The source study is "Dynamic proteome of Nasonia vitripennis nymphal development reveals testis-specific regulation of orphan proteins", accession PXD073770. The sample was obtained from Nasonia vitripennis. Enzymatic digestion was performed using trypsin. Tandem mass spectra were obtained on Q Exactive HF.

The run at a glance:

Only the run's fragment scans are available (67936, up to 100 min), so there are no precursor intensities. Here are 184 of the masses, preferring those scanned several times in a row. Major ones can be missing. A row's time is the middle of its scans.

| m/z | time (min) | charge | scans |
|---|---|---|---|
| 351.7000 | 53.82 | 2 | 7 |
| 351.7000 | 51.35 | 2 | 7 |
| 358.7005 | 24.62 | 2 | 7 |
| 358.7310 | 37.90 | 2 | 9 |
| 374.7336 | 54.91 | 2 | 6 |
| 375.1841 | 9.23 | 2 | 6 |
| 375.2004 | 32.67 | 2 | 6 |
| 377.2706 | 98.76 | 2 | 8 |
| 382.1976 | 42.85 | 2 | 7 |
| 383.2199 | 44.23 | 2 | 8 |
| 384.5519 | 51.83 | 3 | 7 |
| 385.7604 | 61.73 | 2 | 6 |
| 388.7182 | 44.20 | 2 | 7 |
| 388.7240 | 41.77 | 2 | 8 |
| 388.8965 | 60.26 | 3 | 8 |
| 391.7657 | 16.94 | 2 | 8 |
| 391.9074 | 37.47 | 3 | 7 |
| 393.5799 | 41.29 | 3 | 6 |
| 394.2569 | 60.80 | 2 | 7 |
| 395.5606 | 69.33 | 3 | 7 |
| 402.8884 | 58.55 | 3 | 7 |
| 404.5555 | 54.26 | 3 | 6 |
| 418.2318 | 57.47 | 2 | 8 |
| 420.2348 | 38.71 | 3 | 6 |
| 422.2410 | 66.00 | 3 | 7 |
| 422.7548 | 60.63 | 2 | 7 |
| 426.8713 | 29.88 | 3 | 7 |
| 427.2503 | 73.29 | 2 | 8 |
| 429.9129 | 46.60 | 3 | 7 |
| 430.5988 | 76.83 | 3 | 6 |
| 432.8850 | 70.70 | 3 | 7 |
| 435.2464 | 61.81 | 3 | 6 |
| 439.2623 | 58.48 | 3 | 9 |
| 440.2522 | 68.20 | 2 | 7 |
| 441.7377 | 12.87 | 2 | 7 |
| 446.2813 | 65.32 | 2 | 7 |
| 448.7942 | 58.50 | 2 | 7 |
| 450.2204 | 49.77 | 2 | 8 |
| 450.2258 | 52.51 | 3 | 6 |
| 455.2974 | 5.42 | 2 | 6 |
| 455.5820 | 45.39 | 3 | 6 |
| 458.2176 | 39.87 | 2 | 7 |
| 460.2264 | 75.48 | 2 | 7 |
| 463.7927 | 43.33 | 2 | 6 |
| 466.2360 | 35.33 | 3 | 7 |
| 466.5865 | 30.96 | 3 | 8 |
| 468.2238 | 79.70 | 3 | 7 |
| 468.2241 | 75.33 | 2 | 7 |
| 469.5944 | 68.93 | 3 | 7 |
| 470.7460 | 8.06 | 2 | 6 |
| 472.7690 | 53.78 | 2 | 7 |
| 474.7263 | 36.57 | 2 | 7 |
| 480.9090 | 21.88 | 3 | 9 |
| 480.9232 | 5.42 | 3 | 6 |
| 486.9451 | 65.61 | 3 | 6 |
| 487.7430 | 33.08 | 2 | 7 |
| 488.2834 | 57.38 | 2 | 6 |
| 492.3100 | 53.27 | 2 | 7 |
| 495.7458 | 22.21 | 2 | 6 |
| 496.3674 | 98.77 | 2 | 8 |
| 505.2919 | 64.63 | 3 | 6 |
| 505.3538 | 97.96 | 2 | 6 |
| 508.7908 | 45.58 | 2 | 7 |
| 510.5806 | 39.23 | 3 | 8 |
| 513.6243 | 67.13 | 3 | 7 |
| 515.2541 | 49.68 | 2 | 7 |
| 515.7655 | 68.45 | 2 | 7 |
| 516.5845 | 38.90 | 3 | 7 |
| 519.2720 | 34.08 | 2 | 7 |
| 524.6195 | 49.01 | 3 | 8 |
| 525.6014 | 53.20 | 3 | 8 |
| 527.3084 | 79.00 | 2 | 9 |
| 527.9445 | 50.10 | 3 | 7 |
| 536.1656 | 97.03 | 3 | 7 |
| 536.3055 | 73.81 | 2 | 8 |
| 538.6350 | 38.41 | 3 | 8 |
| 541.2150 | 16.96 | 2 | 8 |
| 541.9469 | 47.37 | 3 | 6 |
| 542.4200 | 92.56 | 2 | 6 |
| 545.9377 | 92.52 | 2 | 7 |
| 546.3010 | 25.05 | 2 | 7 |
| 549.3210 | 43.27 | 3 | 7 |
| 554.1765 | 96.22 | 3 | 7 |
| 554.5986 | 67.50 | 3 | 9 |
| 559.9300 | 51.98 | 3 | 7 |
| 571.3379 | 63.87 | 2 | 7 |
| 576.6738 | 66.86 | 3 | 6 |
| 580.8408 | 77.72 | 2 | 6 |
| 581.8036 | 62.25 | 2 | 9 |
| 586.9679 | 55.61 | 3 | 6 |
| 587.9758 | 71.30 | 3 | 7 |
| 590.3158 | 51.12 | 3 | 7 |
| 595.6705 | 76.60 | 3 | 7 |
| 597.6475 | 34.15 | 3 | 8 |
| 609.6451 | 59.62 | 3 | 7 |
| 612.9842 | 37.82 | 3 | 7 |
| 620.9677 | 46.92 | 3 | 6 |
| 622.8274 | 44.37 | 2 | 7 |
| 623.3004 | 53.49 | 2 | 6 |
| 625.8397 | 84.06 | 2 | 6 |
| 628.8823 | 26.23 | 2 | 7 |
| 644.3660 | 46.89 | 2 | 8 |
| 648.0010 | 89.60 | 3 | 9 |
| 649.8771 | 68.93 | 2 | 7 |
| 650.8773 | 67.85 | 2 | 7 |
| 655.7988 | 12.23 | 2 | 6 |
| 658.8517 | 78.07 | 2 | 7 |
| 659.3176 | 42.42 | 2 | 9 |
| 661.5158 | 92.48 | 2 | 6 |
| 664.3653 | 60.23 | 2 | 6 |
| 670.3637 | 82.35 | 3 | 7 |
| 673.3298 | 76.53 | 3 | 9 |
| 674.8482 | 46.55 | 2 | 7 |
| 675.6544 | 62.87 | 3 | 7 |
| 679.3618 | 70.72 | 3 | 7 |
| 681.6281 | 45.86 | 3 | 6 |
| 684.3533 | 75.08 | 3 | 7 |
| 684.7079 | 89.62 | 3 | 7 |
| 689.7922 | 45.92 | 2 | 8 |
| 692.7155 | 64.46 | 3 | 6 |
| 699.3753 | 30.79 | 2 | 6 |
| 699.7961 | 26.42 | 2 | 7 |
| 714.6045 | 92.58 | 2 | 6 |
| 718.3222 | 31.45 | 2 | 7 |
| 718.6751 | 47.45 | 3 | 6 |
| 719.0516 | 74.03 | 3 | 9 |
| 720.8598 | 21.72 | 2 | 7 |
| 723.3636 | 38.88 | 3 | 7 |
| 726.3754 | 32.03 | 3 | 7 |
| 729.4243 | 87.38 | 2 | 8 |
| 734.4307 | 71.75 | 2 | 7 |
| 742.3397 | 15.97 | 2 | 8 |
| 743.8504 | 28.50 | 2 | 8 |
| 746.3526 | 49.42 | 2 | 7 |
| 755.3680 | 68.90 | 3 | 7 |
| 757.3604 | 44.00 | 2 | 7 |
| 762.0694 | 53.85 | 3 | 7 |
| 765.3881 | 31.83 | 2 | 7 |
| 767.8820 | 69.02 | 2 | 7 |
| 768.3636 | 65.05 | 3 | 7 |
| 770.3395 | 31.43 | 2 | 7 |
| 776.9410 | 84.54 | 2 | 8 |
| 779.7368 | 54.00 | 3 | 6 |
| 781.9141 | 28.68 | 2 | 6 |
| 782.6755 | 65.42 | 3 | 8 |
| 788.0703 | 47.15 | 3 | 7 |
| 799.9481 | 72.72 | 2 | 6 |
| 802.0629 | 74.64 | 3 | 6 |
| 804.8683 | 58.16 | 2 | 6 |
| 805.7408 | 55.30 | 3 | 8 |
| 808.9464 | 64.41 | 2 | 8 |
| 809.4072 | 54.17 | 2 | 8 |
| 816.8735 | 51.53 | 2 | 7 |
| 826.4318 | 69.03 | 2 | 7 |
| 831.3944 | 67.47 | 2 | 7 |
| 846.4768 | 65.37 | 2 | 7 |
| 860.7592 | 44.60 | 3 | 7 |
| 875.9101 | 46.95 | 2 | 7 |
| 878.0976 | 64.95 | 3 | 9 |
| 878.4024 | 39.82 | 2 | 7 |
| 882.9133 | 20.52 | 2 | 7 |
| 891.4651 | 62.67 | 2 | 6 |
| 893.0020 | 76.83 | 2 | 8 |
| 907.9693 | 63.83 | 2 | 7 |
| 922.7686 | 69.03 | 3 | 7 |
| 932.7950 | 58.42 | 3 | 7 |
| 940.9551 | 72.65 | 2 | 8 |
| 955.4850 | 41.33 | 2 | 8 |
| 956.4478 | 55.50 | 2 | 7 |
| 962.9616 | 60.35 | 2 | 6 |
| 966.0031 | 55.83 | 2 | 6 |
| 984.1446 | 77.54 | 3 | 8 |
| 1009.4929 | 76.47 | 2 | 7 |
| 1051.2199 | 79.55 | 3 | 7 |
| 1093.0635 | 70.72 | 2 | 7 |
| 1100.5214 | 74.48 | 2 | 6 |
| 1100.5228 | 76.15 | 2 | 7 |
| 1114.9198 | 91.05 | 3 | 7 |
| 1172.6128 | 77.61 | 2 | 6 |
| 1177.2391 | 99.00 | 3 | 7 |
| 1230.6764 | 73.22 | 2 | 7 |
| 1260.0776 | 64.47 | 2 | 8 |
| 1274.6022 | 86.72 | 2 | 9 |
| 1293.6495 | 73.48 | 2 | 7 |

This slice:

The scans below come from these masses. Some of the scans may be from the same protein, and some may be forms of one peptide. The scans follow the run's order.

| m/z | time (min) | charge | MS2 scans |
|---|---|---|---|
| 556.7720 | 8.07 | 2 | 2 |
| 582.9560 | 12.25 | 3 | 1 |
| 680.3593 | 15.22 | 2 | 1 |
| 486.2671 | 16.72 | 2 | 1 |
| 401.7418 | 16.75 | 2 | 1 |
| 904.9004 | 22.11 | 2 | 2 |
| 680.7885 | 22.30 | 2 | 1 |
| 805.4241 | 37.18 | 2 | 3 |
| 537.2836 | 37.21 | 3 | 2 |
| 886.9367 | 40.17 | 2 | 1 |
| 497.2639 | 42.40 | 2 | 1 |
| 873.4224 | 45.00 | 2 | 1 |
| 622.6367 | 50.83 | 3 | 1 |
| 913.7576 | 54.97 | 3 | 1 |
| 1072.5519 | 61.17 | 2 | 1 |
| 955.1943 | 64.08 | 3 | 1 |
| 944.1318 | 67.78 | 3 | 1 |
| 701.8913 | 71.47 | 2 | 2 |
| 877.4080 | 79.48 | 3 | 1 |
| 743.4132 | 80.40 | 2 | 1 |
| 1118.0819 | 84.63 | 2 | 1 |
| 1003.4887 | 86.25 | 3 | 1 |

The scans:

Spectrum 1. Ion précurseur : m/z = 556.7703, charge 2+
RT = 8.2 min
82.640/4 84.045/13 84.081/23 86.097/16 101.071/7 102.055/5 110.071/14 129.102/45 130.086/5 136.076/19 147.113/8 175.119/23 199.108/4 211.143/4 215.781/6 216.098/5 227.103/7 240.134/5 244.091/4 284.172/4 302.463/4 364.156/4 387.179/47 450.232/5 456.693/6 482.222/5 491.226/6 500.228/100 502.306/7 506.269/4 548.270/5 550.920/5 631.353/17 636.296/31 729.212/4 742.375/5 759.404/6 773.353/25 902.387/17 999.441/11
What each peak is: 175.119 is y1 +R, 450.232 is y4 +STS, 636.296 is y6 +GE, 773.353 is y7 +H, 387.179 is y7^2, 902.387 is y8 +E, 999.441 is y9 +P, 500.228 is y9^2, 211.143 is b2 +IP, 491.226 is y9-H2O^2, 199.108 is internal-PE-CO, 227.103 is internal-PE, 84.045 is immonium E-H2O, 86.097 is immonium L/I, 102.055 is immonium E, 110.071 is immonium H
Putative peptide: IPEHGESTSR
Probability correct: 99%
Protein: Uncharacterized protein (A0A7M7IX55)

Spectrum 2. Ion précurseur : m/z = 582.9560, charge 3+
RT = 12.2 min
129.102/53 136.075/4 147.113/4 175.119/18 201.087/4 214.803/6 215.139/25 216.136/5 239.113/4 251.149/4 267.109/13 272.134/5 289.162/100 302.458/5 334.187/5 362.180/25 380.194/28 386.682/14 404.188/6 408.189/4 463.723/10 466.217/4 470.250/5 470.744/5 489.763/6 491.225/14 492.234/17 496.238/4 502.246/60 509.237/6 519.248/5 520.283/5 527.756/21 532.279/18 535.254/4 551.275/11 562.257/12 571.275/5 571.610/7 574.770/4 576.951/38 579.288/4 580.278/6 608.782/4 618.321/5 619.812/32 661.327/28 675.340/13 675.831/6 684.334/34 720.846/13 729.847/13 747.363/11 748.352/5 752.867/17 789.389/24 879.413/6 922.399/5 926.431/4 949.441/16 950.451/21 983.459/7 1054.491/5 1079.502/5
What each peak is: 175.119 is y1 +R, 289.162 is y2 +N, 404.188 is y3 +D, 532.279 is y4 +K, 661.327 is y5 +E, 789.389 is y6 +Q, 926.431 is y7 +H, 463.723 is y7^2, 983.459 is y8 +G, 492.234 is y8^2, 1054.491 is y9 +A, 527.756 is y9^2, 619.812 is y11^2 +AI, 684.334 is y12^2 +E, 752.867 is y13^2 +H, 502.246 is y13^3, 380.194 is b3 +ELH, 509.237 is b4 +E, 580.278 is b5 +A, 729.847 is b13^2, 272.134 is y2-NH3, 386.682 is y6-NH3^2, 519.248 is y9-NH3^2, 675.831 is y12-NH3^2, 362.180 is b3-H2O, 491.225 is b4-H2O, 562.257 is b5-H2O, 675.340 is b6-H2O, 470.744 is b9-H2O^2, 535.254 is b10-NH3^2, 720.846 is b13-H2O^2, 215.139 is a2, 576.951 is prec-H2O^3, 201.087 is internal-EA, 239.113 is internal-HE-CO, 251.149 is internal-LH, 267.109 is internal-HE
Putative peptide: ELHEAIAGHQEKDNR
Probability correct: 99%
Protein: Uncharacterized protein (A0A7M7IX55)

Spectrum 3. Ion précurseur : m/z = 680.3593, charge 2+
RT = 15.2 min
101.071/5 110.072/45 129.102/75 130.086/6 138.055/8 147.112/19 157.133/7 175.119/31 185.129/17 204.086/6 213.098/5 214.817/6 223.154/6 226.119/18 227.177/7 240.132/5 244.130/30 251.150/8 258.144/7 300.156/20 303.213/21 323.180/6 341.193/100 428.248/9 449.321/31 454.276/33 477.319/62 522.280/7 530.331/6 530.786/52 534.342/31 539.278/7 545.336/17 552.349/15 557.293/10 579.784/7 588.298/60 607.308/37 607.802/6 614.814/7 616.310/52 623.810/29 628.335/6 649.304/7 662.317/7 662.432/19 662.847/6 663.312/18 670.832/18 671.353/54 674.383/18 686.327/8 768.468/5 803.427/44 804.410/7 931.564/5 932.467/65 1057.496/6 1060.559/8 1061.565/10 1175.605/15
What each peak is: 147.112 is y1 +K, 303.213 is y2 +R, 545.336 is y4 +LE, 674.383 is y5 +E, 803.427 is y6 +E, 932.467 is y7 +E, 1060.559 is y8 +K, 530.786 is y8^2, 1175.605 is y9 +D, 588.298 is y9^2, 623.810 is y10^2 +A, 185.129 is b2 +LA, 300.156 is b3 +D, 428.248 is b4 +K, 557.293 is b5 +E, 686.327 is b6 +E, 1057.496 is b9 +ELE, 607.308 is b10^2 +R, 129.102 is y1-H2O, 130.086 is y1-NH3, 522.280 is y8-NH3^2, 579.784 is y9-NH3^2, 614.814 is y10-H2O^2, 539.278 is b5-H2O, 157.133 is a2, 671.353 is prec-H2O^2, 240.132 is internal-KE-H2O, 244.130 is internal-DK, 258.144 is internal-KE, 1061.565 is y8 13C
Putative peptide: LADKEEELERK
Probability correct: 99%
Protein: Uncharacterized protein (A0A7M7IX55)

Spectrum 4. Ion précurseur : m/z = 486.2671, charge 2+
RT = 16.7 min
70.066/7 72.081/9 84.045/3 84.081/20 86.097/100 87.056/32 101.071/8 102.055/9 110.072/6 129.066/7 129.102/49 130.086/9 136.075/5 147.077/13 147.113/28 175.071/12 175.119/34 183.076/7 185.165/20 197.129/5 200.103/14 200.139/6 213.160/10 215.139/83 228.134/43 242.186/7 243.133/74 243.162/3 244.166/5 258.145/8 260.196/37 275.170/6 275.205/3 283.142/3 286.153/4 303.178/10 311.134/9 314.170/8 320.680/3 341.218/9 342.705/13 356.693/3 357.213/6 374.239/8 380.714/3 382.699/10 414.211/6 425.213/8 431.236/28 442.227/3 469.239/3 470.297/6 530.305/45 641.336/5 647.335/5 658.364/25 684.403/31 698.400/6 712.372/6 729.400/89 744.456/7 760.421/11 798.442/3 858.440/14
What each peak is: 175.119 is y1 +R, 303.178 is y2 +Q, 431.236 is y3 +Q, 530.305 is y4 +V, 658.364 is y5 +Q, 729.400 is y6 +A, 858.440 is y7 +E, 243.133 is b2 +LE, 314.170 is b3 +A, 442.227 is b4 +Q, 286.153 is y2-NH3, 414.211 is y3-NH3, 641.336 is y5-NH3, 712.372 is y6-NH3, 356.693 is y6-NH3^2, 215.139 is a2, 200.103 is internal-AQ, 200.139 is internal-QV-CO, 228.134 is internal-QV, 72.081 is immonium V, 84.045 is immonium E-H2O, 86.097 is immonium L/I, 101.071 is immonium Q, 102.055 is immonium E
Putative peptide: LEAQVQQR
Probability correct: 99%
Protein: Uncharacterized protein (A0A7M7IX55)

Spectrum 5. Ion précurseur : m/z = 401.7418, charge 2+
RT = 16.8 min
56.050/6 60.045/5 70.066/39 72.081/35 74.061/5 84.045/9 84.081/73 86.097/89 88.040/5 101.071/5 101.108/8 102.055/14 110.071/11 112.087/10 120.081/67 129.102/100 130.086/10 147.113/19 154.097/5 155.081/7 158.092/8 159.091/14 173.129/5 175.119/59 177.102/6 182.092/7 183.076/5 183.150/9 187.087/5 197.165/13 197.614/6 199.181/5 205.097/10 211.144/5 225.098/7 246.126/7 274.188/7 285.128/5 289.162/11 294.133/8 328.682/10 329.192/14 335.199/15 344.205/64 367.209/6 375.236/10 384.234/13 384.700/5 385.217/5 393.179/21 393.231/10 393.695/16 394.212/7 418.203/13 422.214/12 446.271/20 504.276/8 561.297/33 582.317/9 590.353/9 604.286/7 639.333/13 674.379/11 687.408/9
What each peak is: 175.119 is y1 +R, 446.271 is y4 +GLT, 561.297 is y5 +D, 674.379 is y6 +I, 158.092 is y1-NH3, 101.108 is a1, 393.231 is prec-NH3^2, 74.061 is immonium T, 84.081 is immonium K-NH3, 86.097 is immonium L/I, 88.040 is immonium D, 112.087 is immonium R-NH3
Putative peptide: KIDGLTR
Probability correct: 80%
Protein: Uncharacterized protein (A0A7M7IX55), if the peptide is right

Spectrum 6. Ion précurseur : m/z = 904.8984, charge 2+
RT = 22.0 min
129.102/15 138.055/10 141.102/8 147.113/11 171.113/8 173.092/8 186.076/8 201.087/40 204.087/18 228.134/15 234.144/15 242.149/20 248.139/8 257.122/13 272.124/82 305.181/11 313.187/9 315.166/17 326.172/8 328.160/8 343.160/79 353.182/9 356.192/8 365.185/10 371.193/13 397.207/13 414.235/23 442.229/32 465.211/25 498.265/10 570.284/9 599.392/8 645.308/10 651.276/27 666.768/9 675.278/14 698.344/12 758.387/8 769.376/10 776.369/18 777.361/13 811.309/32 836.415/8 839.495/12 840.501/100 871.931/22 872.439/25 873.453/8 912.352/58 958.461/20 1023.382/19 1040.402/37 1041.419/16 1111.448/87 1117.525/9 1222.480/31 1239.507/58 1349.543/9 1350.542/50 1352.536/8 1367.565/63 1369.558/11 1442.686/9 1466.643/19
What each peak is: 147.113 is y1 +K, 234.144 is y2 +S, 305.181 is y3 +A, 465.211 is y4 +C[Carbamidomethyl], 651.276 is y6 +GE, 811.309 is y7 +C[Carbamidomethyl], 912.352 is y8 +T, 1040.402 is y9 +Q, 1111.448 is y10 +A, 1239.507 is y11 +Q, 1367.565 is y12 +Q, 1466.643 is y13 +V, 201.087 is b2 +AE, 272.124 is b3 +A, 343.160 is b4 +A, 442.229 is b5 +V, 570.284 is b6 +Q, 698.344 is b7 +Q, 769.376 is b8 +A, 129.102 is y1-H2O, 1023.382 is y9-NH3, 1222.480 is y11-NH3, 1349.543 is y12-H2O, 1350.542 is y12-NH3, 675.278 is y12-H2O^2, 173.092 is a2, 315.166 is a4, 414.235 is a5, 171.113 is internal-AV, 228.134 is internal-VQ, 242.149 is internal-AAV, 257.122 is internal-QQ, 328.160 is internal-QQA, 356.192 is internal-VQQ, 371.193 is internal-EAAV
Putative peptide: AEAAVQQAQTC[Carbamidomethyl]GEC[Carbamidomethyl]ASK
Probability correct: 99%
Protein: Uncharacterized protein (A0A7M7IX55)

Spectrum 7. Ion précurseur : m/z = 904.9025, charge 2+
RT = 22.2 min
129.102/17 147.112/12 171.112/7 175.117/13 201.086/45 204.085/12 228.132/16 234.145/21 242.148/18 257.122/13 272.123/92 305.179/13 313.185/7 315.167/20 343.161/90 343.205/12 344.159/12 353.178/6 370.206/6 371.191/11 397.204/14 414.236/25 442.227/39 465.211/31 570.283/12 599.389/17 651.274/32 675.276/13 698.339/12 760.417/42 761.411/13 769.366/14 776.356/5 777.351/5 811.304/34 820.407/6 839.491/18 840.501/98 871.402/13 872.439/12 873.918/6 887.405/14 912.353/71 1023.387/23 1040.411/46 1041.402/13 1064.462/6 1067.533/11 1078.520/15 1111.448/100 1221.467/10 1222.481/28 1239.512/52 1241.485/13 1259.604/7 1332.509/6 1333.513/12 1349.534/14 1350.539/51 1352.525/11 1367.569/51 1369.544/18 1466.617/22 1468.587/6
The same precursor as scan 6 and at about the same time. Recurring here: that scan's y6, y7, y8, y9, y10, y11, y12 and y13.
What each peak is: 147.112 is y1 +K, 234.145 is y2 +S, 305.179 is y3 +A, 465.211 is y4 +C[Carbamidomethyl], 651.274 is y6 +GE, 811.304 is y7 +C[Carbamidomethyl], 912.353 is y8 +T, 1040.411 is y9 +Q, 1111.448 is y10 +A, 1239.512 is y11 +Q, 1367.569 is y12 +Q, 1466.617 is y13 +V, 201.086 is b2 +AE, 272.123 is b3 +A, 343.161 is b4 +A, 442.227 is b5 +V, 570.283 is b6 +Q, 698.339 is b7 +Q, 129.102 is y1-H2O, 1023.387 is y9-NH3, 1222.481 is y11-NH3, 1349.534 is y12-H2O, 1350.539 is y12-NH3, 675.276 is y12-H2O^2, 315.167 is a4, 414.236 is a5, 171.112 is internal-AV, 228.132 is internal-VQ, 242.148 is internal-AAV, 257.122 is internal-QQ, 370.206 is internal-AAVQ, 371.191 is internal-EAAV
Putative peptide: AEAAVQQAQTC[Carbamidomethyl]GEC[Carbamidomethyl]ASK
Probability correct: 99%
Protein: Uncharacterized protein (A0A7M7IX55)

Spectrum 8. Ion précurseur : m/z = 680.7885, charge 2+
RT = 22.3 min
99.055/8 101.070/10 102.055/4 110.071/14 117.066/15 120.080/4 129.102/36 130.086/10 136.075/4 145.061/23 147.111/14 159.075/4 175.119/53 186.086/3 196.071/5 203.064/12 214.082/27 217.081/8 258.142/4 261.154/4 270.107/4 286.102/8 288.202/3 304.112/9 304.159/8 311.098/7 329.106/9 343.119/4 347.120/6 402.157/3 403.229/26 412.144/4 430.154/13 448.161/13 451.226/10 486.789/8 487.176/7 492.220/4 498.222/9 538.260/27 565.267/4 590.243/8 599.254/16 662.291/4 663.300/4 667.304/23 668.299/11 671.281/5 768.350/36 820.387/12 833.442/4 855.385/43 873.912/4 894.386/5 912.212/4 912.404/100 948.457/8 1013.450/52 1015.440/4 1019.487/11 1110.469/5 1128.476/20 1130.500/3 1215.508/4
What each peak is: 175.119 is y1 +R, 304.159 is y2 +E, 451.226 is y3 +F, 538.260 is y4 +S, 667.304 is y5 +E, 768.350 is y6 +T, 855.385 is y7 +S, 912.404 is y8 +G, 1013.450 is y9 +T, 1128.476 is y10 +D, 1215.508 is y11 +S, 145.061 is b2 +GS, 347.120 is b4 +SD, 448.161 is b5 +T, 894.386 is y8-H2O, 498.222 is y9-H2O^2, 1110.469 is y10-H2O, 599.254 is y11-H2O^2, 214.082 is b3-H2O, 329.106 is b4-H2O, 430.154 is b5-H2O, 487.176 is b6-H2O, 117.066 is a2, 671.281 is prec-H2O^2, 159.075 is internal-TG, 203.064 is internal-SD, 217.081 is internal-DT, 286.102 is internal-SDT-H2O, 304.112 is internal-SDT, 102.055 is immonium E, 120.080 is immonium F
Putative peptide: GSSDTGSTESFER at M+1
Probability correct: 99%
Protein: Uncharacterized protein (A0A7M7IX55)

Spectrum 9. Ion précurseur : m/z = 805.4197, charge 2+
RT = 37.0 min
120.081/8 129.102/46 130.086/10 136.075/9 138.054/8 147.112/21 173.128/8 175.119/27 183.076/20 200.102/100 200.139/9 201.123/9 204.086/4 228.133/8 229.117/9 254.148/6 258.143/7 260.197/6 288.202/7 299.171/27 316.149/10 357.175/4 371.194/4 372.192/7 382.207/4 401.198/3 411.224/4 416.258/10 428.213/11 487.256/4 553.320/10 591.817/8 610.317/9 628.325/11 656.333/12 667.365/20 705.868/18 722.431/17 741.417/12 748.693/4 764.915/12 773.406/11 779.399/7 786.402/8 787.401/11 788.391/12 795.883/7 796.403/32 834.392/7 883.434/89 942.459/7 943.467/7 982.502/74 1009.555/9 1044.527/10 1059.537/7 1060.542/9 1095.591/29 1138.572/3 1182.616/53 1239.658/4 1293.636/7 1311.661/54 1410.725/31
What each peak is: 175.119 is y1 +R, 288.202 is y2 +L, 416.258 is y3 +Q, 553.320 is y4 +H, 667.365 is y5 +N, 796.403 is y6 +E, 883.434 is y7 +S, 982.502 is y8 +V, 1095.591 is y9 +L, 1182.616 is y10 +S, 591.817 is y10^2, 1311.661 is y11 +E, 656.333 is y11^2, 1410.725 is y12 +V, 705.868 is y12^2, 200.102 is b2 +AQ, 299.171 is b3 +V, 428.213 is b4 +E, 628.325 is b6 +SL, 943.467 is b9 +VSE, 1293.636 is y11-H2O, 183.076 is b2-NH3, 610.317 is b6-H2O, 173.128 is internal-SL-CO, 200.139 is internal-QV-CO, 201.123 is internal-SL, 228.133 is internal-QV, 229.117 is internal-VE, 316.149 is internal-VES, 357.175 is internal-QVE
Putative peptide: AQVESLVSENHQLR
Probability correct: 99%
Protein: Uncharacterized protein (A0A7M7IX55)

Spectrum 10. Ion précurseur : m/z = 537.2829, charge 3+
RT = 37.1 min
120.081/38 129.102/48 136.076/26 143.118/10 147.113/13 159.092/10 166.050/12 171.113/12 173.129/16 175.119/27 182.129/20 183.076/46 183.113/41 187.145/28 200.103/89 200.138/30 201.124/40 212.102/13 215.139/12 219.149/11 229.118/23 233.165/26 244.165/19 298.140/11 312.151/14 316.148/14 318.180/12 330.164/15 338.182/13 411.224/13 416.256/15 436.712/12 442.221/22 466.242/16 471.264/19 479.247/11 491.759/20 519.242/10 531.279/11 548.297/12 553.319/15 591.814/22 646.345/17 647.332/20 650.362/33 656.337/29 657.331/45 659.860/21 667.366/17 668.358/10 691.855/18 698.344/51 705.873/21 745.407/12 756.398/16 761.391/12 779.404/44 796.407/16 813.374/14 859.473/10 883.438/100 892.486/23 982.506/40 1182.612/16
Same neutral mass as scan 9, in a different charge state and at about the same time. Shared peaks include scan 9's y5, y6, y7, y8, y10, y10^2, y11^2 and y12^2.
What each peak is: 175.119 is y1 +R, 416.256 is y3 +QL, 553.319 is y4 +H, 667.366 is y5 +N, 796.407 is y6 +E, 883.438 is y7 +S, 442.221 is y7^2, 982.506 is y8 +V, 491.759 is y8^2, 548.297 is y9^2 +L, 1182.612 is y10 +S, 591.814 is y10^2, 656.337 is y11^2 +E, 705.873 is y12^2 +V, 200.103 is b2 +AQ, 647.332 is y11-H2O^2, 761.391 is y13-NH3^2, 183.076 is b2-NH3, 531.279 is prec-H2O^3, 298.140 is internal-VES-H2O, 316.148 is internal-VES, 330.164 is internal-ESL
Putative peptide: AQVESLVSENHQLR
Probability correct: 99%
Protein: Uncharacterized protein (A0A7M7IX55)
Probably co-isolated: QVAGSM[Oxidation]KLELAQYR, charge 3, m/z 537.28; its peaks: 338.182 is y2, 466.242 is y3, 650.362 is y5, 779.404 is y6, 892.486 is y7

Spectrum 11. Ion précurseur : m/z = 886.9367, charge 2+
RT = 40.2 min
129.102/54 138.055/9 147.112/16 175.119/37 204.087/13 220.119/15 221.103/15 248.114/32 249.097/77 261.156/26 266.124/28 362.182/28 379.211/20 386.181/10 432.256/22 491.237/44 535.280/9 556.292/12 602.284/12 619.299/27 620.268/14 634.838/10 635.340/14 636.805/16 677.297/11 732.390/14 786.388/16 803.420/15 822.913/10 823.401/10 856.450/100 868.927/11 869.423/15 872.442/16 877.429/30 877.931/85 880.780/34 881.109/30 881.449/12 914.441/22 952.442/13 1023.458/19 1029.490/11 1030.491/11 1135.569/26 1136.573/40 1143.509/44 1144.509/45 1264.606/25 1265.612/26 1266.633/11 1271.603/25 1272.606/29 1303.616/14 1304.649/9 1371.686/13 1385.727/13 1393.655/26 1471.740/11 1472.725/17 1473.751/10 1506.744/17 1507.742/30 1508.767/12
What each peak is: 147.112 is y1 +K, 261.156 is y2 +N, 491.237 is y4 +TE, 619.299 is y5 +Q, 732.390 is y6 +L, 803.420 is y7 +A, 1135.569 is y10 +GFQ, 1264.606 is y11 +E, 1393.655 is y12 +E, 1506.744 is y13 +I, 266.124 is b2 +QH, 379.211 is b3 +I, 129.102 is y1-H2O, 602.284 is y5-NH3, 786.388 is y7-NH3, 914.441 is y8-NH3, 248.114 is b2-H2O, 249.097 is b2-NH3, 362.182 is b3-NH3, 620.268 is b5-NH3, 677.297 is b6-NH3, 1023.458 is b9-NH3, 877.429 is prec-H2O^2, 877.931 is prec-NH3^2, 1136.573 is y10 13C, 1265.612 is y11 13C, 1507.742 is y13 13C
Putative peptide: QHIEEGFQALQTENK at M+1
Probability correct: 99%
Protein: Uncharacterized protein (A0A7M7IX55)

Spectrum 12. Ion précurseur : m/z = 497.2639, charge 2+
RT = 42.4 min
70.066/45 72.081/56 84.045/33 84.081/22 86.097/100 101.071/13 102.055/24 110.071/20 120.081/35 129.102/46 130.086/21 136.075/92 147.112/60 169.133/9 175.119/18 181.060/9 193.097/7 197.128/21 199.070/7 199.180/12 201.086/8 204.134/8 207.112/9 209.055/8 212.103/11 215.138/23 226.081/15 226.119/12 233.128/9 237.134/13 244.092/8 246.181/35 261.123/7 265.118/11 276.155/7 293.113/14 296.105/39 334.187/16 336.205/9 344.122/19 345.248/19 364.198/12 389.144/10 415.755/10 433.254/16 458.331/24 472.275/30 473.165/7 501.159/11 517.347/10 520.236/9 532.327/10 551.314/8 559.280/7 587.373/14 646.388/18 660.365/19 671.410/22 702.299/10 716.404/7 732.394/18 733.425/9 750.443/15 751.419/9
What each peak is: 147.112 is y1 +K, 246.181 is y2 +V, 345.248 is y3 +V, 458.331 is y4 +L, 587.373 is y5 +E, 750.443 is y6 +Y, 244.092 is b2 +EN, 129.102 is y1-H2O, 130.086 is y1-NH3, 226.081 is b2-H2O, 389.144 is b3-H2O, 102.055 is a1, 265.118 is internal-YE-CO, 293.113 is internal-YE, 520.236 is internal-NYEL, 72.081 is immonium V, 84.045 is immonium E-H2O, 84.081 is immonium K-NH3, 86.097 is immonium L/I, 136.075 is immonium Y
Putative peptide: ENYELVVK
Probability correct: 95%
Protein: Uncharacterized protein (A0A7M7IX55)

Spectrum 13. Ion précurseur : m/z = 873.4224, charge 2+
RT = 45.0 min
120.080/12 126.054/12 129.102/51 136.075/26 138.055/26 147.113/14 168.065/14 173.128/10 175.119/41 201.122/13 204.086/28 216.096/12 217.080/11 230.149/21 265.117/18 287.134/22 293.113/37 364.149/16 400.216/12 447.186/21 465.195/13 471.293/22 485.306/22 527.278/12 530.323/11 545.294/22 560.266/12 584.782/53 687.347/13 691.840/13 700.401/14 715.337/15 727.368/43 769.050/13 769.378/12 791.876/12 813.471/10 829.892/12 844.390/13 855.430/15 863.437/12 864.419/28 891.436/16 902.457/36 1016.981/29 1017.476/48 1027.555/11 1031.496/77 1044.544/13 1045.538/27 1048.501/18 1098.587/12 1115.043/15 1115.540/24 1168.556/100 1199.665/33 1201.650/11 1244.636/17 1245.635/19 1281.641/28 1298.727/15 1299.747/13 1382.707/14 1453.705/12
What each peak is: 175.119 is y1 +R, 530.323 is y4 +LLE, 902.457 is y7 +NEE, 1031.496 is y8 +E, 1168.556 is y9 +H, 584.782 is y9^2, 1281.641 is y10 +L, 1382.707 is y11 +T, 691.840 is y11^2, 1453.705 is y12 +A, 727.368 is y12^2, 791.876 is y13^2 +E, 293.113 is b2 +YE, 364.149 is b3 +A, 465.195 is b4 +T, 715.337 is b6 +LH, 844.390 is b7 +E, 287.134 is y2-NH3, 400.216 is y3-NH3, 447.186 is b4-H2O, 560.266 is b5-H2O, 265.117 is a2, 687.347 is a6, 864.419 is prec-H2O^2, 136.075 is immonium Y
Putative peptide: YEATLHENEELLER
Probability correct: 99%
Protein: Uncharacterized protein (A0A7M7IX55)

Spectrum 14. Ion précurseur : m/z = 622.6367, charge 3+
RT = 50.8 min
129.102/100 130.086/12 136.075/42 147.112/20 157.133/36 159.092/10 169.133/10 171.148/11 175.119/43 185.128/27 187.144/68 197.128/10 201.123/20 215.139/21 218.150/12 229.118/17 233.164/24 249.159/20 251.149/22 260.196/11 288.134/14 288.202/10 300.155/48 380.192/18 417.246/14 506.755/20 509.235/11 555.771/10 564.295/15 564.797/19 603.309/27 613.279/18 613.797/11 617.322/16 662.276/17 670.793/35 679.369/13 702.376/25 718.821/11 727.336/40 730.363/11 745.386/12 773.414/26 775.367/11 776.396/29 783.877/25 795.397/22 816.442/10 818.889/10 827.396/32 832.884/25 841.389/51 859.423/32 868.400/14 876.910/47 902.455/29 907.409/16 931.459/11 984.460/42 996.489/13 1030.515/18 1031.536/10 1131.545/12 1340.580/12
What each peak is: 175.119 is y1 +R, 288.202 is y2 +L, 617.322 is y5 +EEA, 745.386 is y6 +Q, 859.423 is y7 +N, 996.489 is y8 +H, 555.771 is y9^2 +N, 613.279 is y10^2 +D, 1340.580 is y11 +D, 670.793 is y11^2, 727.336 is y12^2 +L, 783.877 is y13^2 +L, 841.389 is y14^2 +D, 876.910 is y15^2 +A, 185.128 is b2 +IA, 300.155 is b3 +D, 662.276 is y11-NH3^2, 718.821 is y12-NH3^2, 775.367 is y13-NH3^2, 832.884 is y14-NH3^2, 868.400 is y15-NH3^2, 157.133 is a2
Putative peptide: IADLLDDNHNQEEALR
Probability correct: 99%
Protein: Uncharacterized protein (A0A7M7IX55)

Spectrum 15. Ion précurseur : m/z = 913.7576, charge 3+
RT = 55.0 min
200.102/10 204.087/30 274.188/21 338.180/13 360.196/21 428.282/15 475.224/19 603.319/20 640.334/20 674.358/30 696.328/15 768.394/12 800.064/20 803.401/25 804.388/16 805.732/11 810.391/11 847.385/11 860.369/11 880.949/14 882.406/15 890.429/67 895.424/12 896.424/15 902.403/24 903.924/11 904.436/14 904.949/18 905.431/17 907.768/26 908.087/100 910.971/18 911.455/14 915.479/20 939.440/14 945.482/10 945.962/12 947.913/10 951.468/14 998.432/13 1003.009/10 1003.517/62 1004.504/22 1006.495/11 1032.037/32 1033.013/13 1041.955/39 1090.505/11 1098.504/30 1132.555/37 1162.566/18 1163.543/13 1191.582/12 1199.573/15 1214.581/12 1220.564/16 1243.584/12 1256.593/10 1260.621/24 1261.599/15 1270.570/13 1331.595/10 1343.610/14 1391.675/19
What each peak is: 360.196 is y3 +NAR, 475.224 is y4 +D, 603.319 is y5 +K, 674.358 is y6 +A, 803.401 is y7 +E, 890.429 is y8 +S, 1003.517 is y9 +L, 1132.555 is y10 +E, 1260.621 is y11 +Q, 1391.675 is y12 +M, 696.328 is y12^2, 882.406 is y15^2 +NEE, 947.913 is y16^2 +M, 998.432 is y17^2 +T, 1041.955 is y18^2 +S, 1098.504 is y19^2 +L, 1162.566 is y20^2 +K, 1270.570 is y22^2 +TD, 847.385 is y22^3, 200.102 is b2 +QA, 1090.505 is b10, 1243.584 is y11-NH3, 1261.599 is y22-H2O^2, 640.334 is b6-NH3, 1331.595 is b12-NH3, 860.369 is b15-NH3^2, 907.768 is prec-H2O^3, 908.087 is prec-NH3^3
Putative peptide: QATDKLSTMNEEMQELSEAKDNAR
Probability correct: 99%
Protein: Uncharacterized protein (A0A7M7IX55)

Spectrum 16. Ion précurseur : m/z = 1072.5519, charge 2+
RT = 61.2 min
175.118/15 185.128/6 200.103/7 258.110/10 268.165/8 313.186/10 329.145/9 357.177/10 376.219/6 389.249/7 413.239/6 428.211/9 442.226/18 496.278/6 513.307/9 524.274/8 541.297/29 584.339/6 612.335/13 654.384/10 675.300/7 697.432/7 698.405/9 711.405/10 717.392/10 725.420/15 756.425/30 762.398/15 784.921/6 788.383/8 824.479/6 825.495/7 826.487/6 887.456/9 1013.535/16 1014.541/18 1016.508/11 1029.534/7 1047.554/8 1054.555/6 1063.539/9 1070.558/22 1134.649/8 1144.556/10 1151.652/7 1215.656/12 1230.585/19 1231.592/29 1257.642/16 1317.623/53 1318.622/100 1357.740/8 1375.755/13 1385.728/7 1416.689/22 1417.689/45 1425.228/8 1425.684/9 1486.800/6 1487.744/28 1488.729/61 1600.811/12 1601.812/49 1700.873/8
What each peak is: 175.118 is y1 +R, 675.300 is y5, 788.383 is y6 +L, 1016.508 is y8 +EV, 1144.556 is y9 +Q, 1385.728 is y11 +KL, 1486.800 is y12 +T, 1601.812 is y13 +D, 185.128 is b2 +LA, 887.456 is b9, 1257.642 is b12 +LQE, 1063.539 is prec-H2O^2
Putative peptide: LAASEADTKLQEVLQENER
Probability correct: 90%
Protein: Uncharacterized protein (A0A7M7IX55)

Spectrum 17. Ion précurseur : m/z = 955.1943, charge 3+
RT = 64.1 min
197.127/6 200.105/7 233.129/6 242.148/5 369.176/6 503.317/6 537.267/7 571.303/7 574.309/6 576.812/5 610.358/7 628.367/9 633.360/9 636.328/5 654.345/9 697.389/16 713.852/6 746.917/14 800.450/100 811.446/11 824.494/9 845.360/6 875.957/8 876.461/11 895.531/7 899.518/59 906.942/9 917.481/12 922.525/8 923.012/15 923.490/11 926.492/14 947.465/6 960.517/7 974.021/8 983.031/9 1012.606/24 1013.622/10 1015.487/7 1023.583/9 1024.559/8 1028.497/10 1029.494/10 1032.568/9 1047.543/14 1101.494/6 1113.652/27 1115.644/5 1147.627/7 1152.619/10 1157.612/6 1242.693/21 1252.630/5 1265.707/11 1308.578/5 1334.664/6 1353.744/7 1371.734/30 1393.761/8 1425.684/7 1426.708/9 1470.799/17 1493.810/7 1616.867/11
What each peak is: 503.317 is y5, 800.450 is y8 +PAE, 899.518 is y9 +V, 1012.606 is y10 +I, 1113.652 is y11 +T, 1242.693 is y12 +E, 1371.734 is y13 +E, 1470.799 is y14 +V, 628.367 is b5, 824.494 is b7 +PV, 895.531 is b8 +A, 1023.583 is b9 +Q, 1152.619 is b10 +E, 576.812 is b10^2, 1265.707 is b11 +L, 633.360 is b11^2, 1393.761 is b12 +Q, 697.389 is b12^2, 746.917 is b13^2 +V, 811.446 is b14^2 +E, 875.957 is b15^2 +E, 926.492 is b16^2 +T, 983.031 is b17^2 +I, 1032.568 is b18^2 +V, 1353.744 is y13-H2O, 610.358 is b5-H2O, 917.481 is b16-H2O^2, 974.021 is b17-H2O^2, 197.127 is internal-PV, 200.105 is internal-AQ, 242.148 is internal-LQ, 369.176 is internal-PAEA, 876.461 is b15^2 13C
Putative peptide: LKEKEPVAQELQVEETIVPAEASVVK
Probability correct: 99%
Protein: Uncharacterized protein (A0A7M7IX55)

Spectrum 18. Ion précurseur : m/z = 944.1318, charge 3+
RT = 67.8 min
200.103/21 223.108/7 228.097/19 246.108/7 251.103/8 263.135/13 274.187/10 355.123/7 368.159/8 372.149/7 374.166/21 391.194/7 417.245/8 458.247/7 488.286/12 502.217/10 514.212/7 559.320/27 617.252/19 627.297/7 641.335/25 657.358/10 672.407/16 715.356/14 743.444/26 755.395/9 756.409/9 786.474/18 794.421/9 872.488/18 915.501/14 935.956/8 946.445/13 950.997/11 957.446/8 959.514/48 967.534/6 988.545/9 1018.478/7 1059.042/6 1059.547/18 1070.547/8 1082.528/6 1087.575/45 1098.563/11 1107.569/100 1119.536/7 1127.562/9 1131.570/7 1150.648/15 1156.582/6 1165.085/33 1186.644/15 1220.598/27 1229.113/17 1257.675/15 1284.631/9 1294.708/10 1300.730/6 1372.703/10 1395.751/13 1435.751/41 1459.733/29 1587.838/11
What each peak is: 417.245 is y3 +LER, 488.286 is y4 +A, 559.320 is y5 +A, 672.407 is y6 +I, 743.444 is y7 +A, 872.488 is y8 +E, 959.514 is y9 +S, 1087.575 is y10 +Q, 1186.644 is y11 +V, 1257.675 is y12 +A, 1372.703 is y13 +D, 1459.733 is y14 +S, 1587.838 is y15 +K, 794.421 is y15^2, 915.501 is y17^2 +EL, 950.997 is y18^2 +A, 1059.042 is y20^2 +SE, 1107.569 is y21^2 +P, 1165.085 is y22^2 +D, 1229.113 is y23^2 +Q, 246.108 is b3 +SSA, 374.166 is b4 +Q, 502.217 is b5 +Q, 617.252 is b6 +D, 1070.547 is y10-NH3, 1098.563 is y21-H2O^2, 1156.582 is y22-NH3^2, 1220.598 is y23-NH3^2, 1284.631 is y24-NH3^2, 228.097 is b3-H2O, 200.103 is internal-AQ, 372.149 is internal-QQD, 514.212 is internal-PSEAE, 627.297 is internal-PSEAEL
Putative peptide: SSAQQDPSEAELKSDAVQSEAIAALER
Probability correct: 99%
Protein: Uncharacterized protein (A0A7M7IX55)

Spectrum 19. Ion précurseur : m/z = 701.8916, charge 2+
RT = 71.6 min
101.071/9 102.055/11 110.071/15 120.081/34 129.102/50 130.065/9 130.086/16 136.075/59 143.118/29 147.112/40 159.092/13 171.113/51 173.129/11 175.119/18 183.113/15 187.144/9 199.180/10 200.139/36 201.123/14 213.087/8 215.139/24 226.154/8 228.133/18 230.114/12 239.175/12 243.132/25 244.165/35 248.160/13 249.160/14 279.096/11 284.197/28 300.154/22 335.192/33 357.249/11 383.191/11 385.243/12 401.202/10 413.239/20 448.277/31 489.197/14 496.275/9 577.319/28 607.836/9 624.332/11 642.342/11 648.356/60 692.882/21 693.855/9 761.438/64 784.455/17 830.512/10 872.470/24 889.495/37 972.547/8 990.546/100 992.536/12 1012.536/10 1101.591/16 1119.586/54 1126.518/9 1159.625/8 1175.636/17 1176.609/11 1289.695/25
What each peak is: 147.112 is y1 +K, 248.160 is y2 +T, 335.192 is y3 +S, 448.277 is y4 +L, 577.319 is y5 +E, 648.356 is y6 +A, 761.438 is y7 +L, 889.495 is y8 +Q, 990.546 is y9 +T, 1119.586 is y10 +E, 1289.695 is y12 +GL, 171.113 is b2 +LG, 284.197 is b3 +L, 413.239 is b4 +E, 642.342 is b6 +TQ, 129.102 is y1-H2O, 130.086 is y1-NH3, 872.470 is y8-NH3, 607.836 is y11-H2O^2, 496.275 is b5-H2O, 624.332 is b6-H2O, 143.118 is a2, 385.243 is a4, 692.882 is prec-H2O^2, 173.129 is internal-LS-CO, 183.113 is internal-LS-H2O, 201.123 is internal-LS, 215.139 is internal-LE-CO, 230.114 is internal-TQ, 243.132 is internal-LE, 300.154 is internal-GLE, 401.202 is internal-GLET, 101.071 is immonium Q, 102.055 is immonium E
Putative peptide: LGLETQLAELSTK
Probability correct: 99%
Protein: Uncharacterized protein (A0A7M7IX55)

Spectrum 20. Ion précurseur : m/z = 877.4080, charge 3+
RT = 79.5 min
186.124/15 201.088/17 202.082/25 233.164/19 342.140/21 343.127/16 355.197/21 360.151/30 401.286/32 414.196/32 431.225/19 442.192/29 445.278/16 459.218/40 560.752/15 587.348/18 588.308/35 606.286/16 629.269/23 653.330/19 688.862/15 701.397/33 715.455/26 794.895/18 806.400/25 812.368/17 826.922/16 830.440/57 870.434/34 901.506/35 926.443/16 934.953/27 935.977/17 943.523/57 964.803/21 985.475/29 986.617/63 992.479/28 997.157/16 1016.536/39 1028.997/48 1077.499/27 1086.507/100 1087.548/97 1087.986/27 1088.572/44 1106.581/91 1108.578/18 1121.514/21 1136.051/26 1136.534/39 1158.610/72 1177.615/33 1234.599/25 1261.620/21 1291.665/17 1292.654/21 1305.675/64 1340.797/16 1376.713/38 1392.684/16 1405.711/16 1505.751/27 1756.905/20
What each peak is: 401.286 is y3 +LLR, 587.348 is y5 +AD, 901.506 is y8 +ADK, 1016.536 is y9 +D, 1158.610 is y11 +AA, 1305.675 is y12 +F, 1376.713 is y13 +A, 688.862 is y13^2, 1505.751 is y14 +E, 826.922 is y15^2 +F, 870.434 is y16^2 +S, 934.953 is y17^2 +E, 985.475 is y18^2 +T, 1028.997 is y19^2 +S, 1086.507 is y20^2 +D, 1136.051 is y21^2 +V, 360.151 is b4, 459.218 is b5 +V, 926.443 is y17-NH3^2, 1077.499 is y20-H2O^2, 342.140 is b4-H2O, 343.127 is b4-NH3, 442.192 is b5-NH3, 431.225 is a5, 202.082 is internal-SN
Putative peptide: TGSNVDSTESFEAFAADADKADLLR
Probability correct: 99%
Protein: Uncharacterized protein (A0A7M7IX55)
Probably co-isolated: EAFNNAYLELGGLGER, charge 2, m/z 876.93; its peaks: 201.088 is b2, 588.308 is y6, 701.397 is y7, 830.440 is y8, 943.523 is y9, 1106.581 is y10, 1177.615 is y11, 1291.665 is y12, 1392.684 is b13, 1405.711 is y13

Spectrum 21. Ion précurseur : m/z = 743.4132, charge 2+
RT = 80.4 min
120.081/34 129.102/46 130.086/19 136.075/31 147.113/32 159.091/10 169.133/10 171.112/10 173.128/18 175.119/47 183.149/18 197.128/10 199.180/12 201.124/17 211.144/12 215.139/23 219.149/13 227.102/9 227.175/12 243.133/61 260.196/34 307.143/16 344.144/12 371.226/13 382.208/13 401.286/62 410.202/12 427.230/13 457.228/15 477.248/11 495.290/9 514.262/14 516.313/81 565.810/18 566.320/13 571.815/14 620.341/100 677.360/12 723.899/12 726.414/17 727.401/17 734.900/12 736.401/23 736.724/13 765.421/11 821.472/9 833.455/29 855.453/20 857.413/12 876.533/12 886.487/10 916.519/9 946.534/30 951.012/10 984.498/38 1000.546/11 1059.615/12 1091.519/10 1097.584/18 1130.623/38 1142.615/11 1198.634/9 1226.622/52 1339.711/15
What each peak is: 147.113 is y1 +K, 260.196 is y2 +L, 514.262 is b4, 726.414 is b6 +VI, 855.453 is b7 +E, 984.498 is b8 +E, 1097.584 is b9 +L, 1226.622 is b10 +E, 1339.711 is b11 +L, 129.102 is y1-H2O, 130.086 is y1-NH3, 371.226 is y3-H2O, 382.208 is b3-NH3, 1198.634 is a10, 734.900 is prec-NH3^2, 344.144 is internal-EDV, 457.228 is internal-LEDV
Putative peptide: RLEDVIEELELK
Probability correct: 99%
Protein: Uncharacterized protein (A0A7M7IX55)

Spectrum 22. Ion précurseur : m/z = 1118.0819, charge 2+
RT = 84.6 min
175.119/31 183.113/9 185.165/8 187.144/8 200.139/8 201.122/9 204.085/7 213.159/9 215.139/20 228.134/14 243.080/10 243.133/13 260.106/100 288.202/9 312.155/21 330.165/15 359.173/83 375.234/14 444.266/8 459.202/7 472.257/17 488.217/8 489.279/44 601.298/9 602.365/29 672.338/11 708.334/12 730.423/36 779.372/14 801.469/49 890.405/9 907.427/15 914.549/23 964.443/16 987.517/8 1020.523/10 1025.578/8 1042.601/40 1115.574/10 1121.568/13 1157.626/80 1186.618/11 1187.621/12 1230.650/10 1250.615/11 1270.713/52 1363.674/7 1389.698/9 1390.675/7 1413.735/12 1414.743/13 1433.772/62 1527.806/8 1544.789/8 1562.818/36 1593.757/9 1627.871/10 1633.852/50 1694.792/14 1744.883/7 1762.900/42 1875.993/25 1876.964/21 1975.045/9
What each peak is: 175.119 is y1 +R, 288.202 is y2 +L, 375.234 is y3 +S, 489.279 is y4 +N, 602.365 is y5 +I, 730.423 is y6 +Q, 914.549 is y8 +LA, 1042.601 is y9 +Q, 1157.626 is y10 +D, 1270.713 is y11 +I, 1433.772 is y12 +Y, 1562.818 is y13 +E, 1633.852 is y14 +A, 1762.900 is y15 +E, 1875.993 is y16 +I, 1975.045 is y17 +V, 260.106 is b2 +MQ, 359.173 is b3 +V, 472.257 is b4 +I, 601.298 is b5 +E, 672.338 is b6 +A, 964.443 is b8 +EY, 1025.578 is y9-NH3, 1544.789 is y13-H2O, 1744.883 is y15-H2O, 243.080 is b2-NH3, 444.266 is a4, 183.113 is internal-SL-H2O, 185.165 is internal-VI-CO, 200.139 is internal-QV-CO, 201.122 is internal-SL, 213.159 is internal-VI, 215.139 is internal-IE-CO, 228.134 is internal-QV, 243.133 is internal-IE
Putative peptide: MQVIEAEYIDQLAQINSLR at M+1
Probability correct: 99%
Protein: Uncharacterized protein (A0A7M7IX55)

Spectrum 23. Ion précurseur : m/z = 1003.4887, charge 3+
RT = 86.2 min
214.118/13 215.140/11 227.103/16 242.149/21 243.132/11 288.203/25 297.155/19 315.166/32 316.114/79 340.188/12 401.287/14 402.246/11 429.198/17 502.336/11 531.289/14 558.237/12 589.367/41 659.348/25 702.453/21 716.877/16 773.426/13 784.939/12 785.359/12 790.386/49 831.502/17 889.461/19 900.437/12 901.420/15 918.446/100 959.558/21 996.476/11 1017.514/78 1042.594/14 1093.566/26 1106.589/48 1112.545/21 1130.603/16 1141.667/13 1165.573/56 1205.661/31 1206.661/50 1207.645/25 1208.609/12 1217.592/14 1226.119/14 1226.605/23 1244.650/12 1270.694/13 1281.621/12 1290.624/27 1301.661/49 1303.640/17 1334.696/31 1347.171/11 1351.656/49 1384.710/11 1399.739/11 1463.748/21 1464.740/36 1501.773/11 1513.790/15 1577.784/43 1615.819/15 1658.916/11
What each peak is: 288.203 is y2 +LR, 402.246 is y3 +N, 531.289 is y4 +E, 659.348 is y5 +Q, 790.386 is y6 +M, 918.446 is y7 +Q, 1017.514 is y8 +V, 1130.603 is y9 +L, 1244.650 is y10 +N, 1301.661 is y11 +G, 1501.773 is y13 +SI, 1615.819 is y14 +N, 1112.545 is y19^2, 1226.119 is y21^2 +NL, 1290.624 is y22^2 +E, 1347.171 is y23^2 +I, 316.114 is b3 +DAE, 429.198 is b4 +I, 558.237 is b5 +E, 785.359 is b7 +NL, 996.476 is b18^2, 900.437 is y7-H2O, 901.420 is y7-NH3, 1217.592 is y21-NH3^2, 1281.621 is y22-H2O^2, 215.140 is internal-EI-CO, 243.132 is internal-EI
Putative peptide: DAEIENLDNELHNSIGNLVQMQENLR
Probability correct: 99%
Protein: Uncharacterized protein (A0A7M7IX55)
Probably co-isolated: VNTLNEEVM[Oxidation]QEISTILR, charge 2, m/z 1003.02; its peaks: 214.118 is b2, 315.166 is b3, 401.287 is y3, 502.336 is y4, 589.367 is y5, 702.453 is y6, 959.558 is y8, 1106.589 is y9, 1205.661 is y10, 1334.696 is y11, 1463.748 is y12, 1577.784 is y13

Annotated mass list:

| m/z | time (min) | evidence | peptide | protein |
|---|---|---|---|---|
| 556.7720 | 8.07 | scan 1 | IPEHGESTSR | Uncharacterized protein (A0A7M7IX55) |
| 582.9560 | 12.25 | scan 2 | ELHEAIAGHQEKDNR | Uncharacterized protein (A0A7M7IX55) |
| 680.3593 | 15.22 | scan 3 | LADKEEELERK | Uncharacterized protein (A0A7M7IX55) |
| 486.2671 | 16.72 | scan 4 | LEAQVQQR | Uncharacterized protein (A0A7M7IX55) |
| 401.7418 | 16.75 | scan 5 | KIDGLTR (uncertain) | Uncharacterized protein (A0A7M7IX55), if the peptide is right |
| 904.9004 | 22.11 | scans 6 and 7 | AEAAVQQAQTC[Carbamidomethyl]GEC[Carbamidomethyl]ASK | Uncharacterized protein (A0A7M7IX55) |
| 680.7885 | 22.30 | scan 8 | GSSDTGSTESFER at M+1 | Uncharacterized protein (A0A7M7IX55) |
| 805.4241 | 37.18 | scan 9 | AQVESLVSENHQLR | Uncharacterized protein (A0A7M7IX55) |
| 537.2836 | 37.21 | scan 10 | AQVESLVSENHQLR | Uncharacterized protein (A0A7M7IX55) |
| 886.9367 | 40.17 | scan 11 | QHIEEGFQALQTENK at M+1 | Uncharacterized protein (A0A7M7IX55) |
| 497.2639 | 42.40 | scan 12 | ENYELVVK | Uncharacterized protein (A0A7M7IX55) |
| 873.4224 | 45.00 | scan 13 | YEATLHENEELLER | Uncharacterized protein (A0A7M7IX55) |
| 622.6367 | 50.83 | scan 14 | IADLLDDNHNQEEALR | Uncharacterized protein (A0A7M7IX55) |
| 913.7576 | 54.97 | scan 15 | QATDKLSTMNEEMQELSEAKDNAR | Uncharacterized protein (A0A7M7IX55) |
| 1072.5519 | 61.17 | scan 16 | LAASEADTKLQEVLQENER | Uncharacterized protein (A0A7M7IX55) |
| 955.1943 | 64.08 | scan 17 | LKEKEPVAQELQVEETIVPAEASVVK | Uncharacterized protein (A0A7M7IX55) |
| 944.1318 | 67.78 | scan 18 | SSAQQDPSEAELKSDAVQSEAIAALER | Uncharacterized protein (A0A7M7IX55) |
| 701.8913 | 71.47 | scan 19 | LGLETQLAELSTK | Uncharacterized protein (A0A7M7IX55) |
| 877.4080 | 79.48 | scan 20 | TGSNVDSTESFEAFAADADKADLLR | Uncharacterized protein (A0A7M7IX55) |
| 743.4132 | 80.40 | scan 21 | RLEDVIEELELK | Uncharacterized protein (A0A7M7IX55) |
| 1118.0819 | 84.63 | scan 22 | MQVIEAEYIDQLAQINSLR at M+1 | Uncharacterized protein (A0A7M7IX55) |
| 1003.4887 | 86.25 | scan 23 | DAEIENLDNELHNSIGNLVQMQENLR | Uncharacterized protein (A0A7M7IX55) |

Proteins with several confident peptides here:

- Scans 1, 2, 3, 4, 6, 7, 8, 9, 10, 11, 12, 13, 14, 15, 16, 17, 18, 19, 20, 21, 22 and 23: 20 peptides of Uncharacterized protein (A0A7M7IX55). These scans cover residues 735-759, 782-804, 811-818, 826-844, 932-984, 1007-1017, 1070-1084, 1167-1174, 1255-1268, 1278-1293, 1351-1362, 1390-1402, 1458-1472, 1503-1526, 1532-1550, 1596-1612, 1624-1649 and 1686-1699 of its 3258 residues. Scan 5 may belong here too.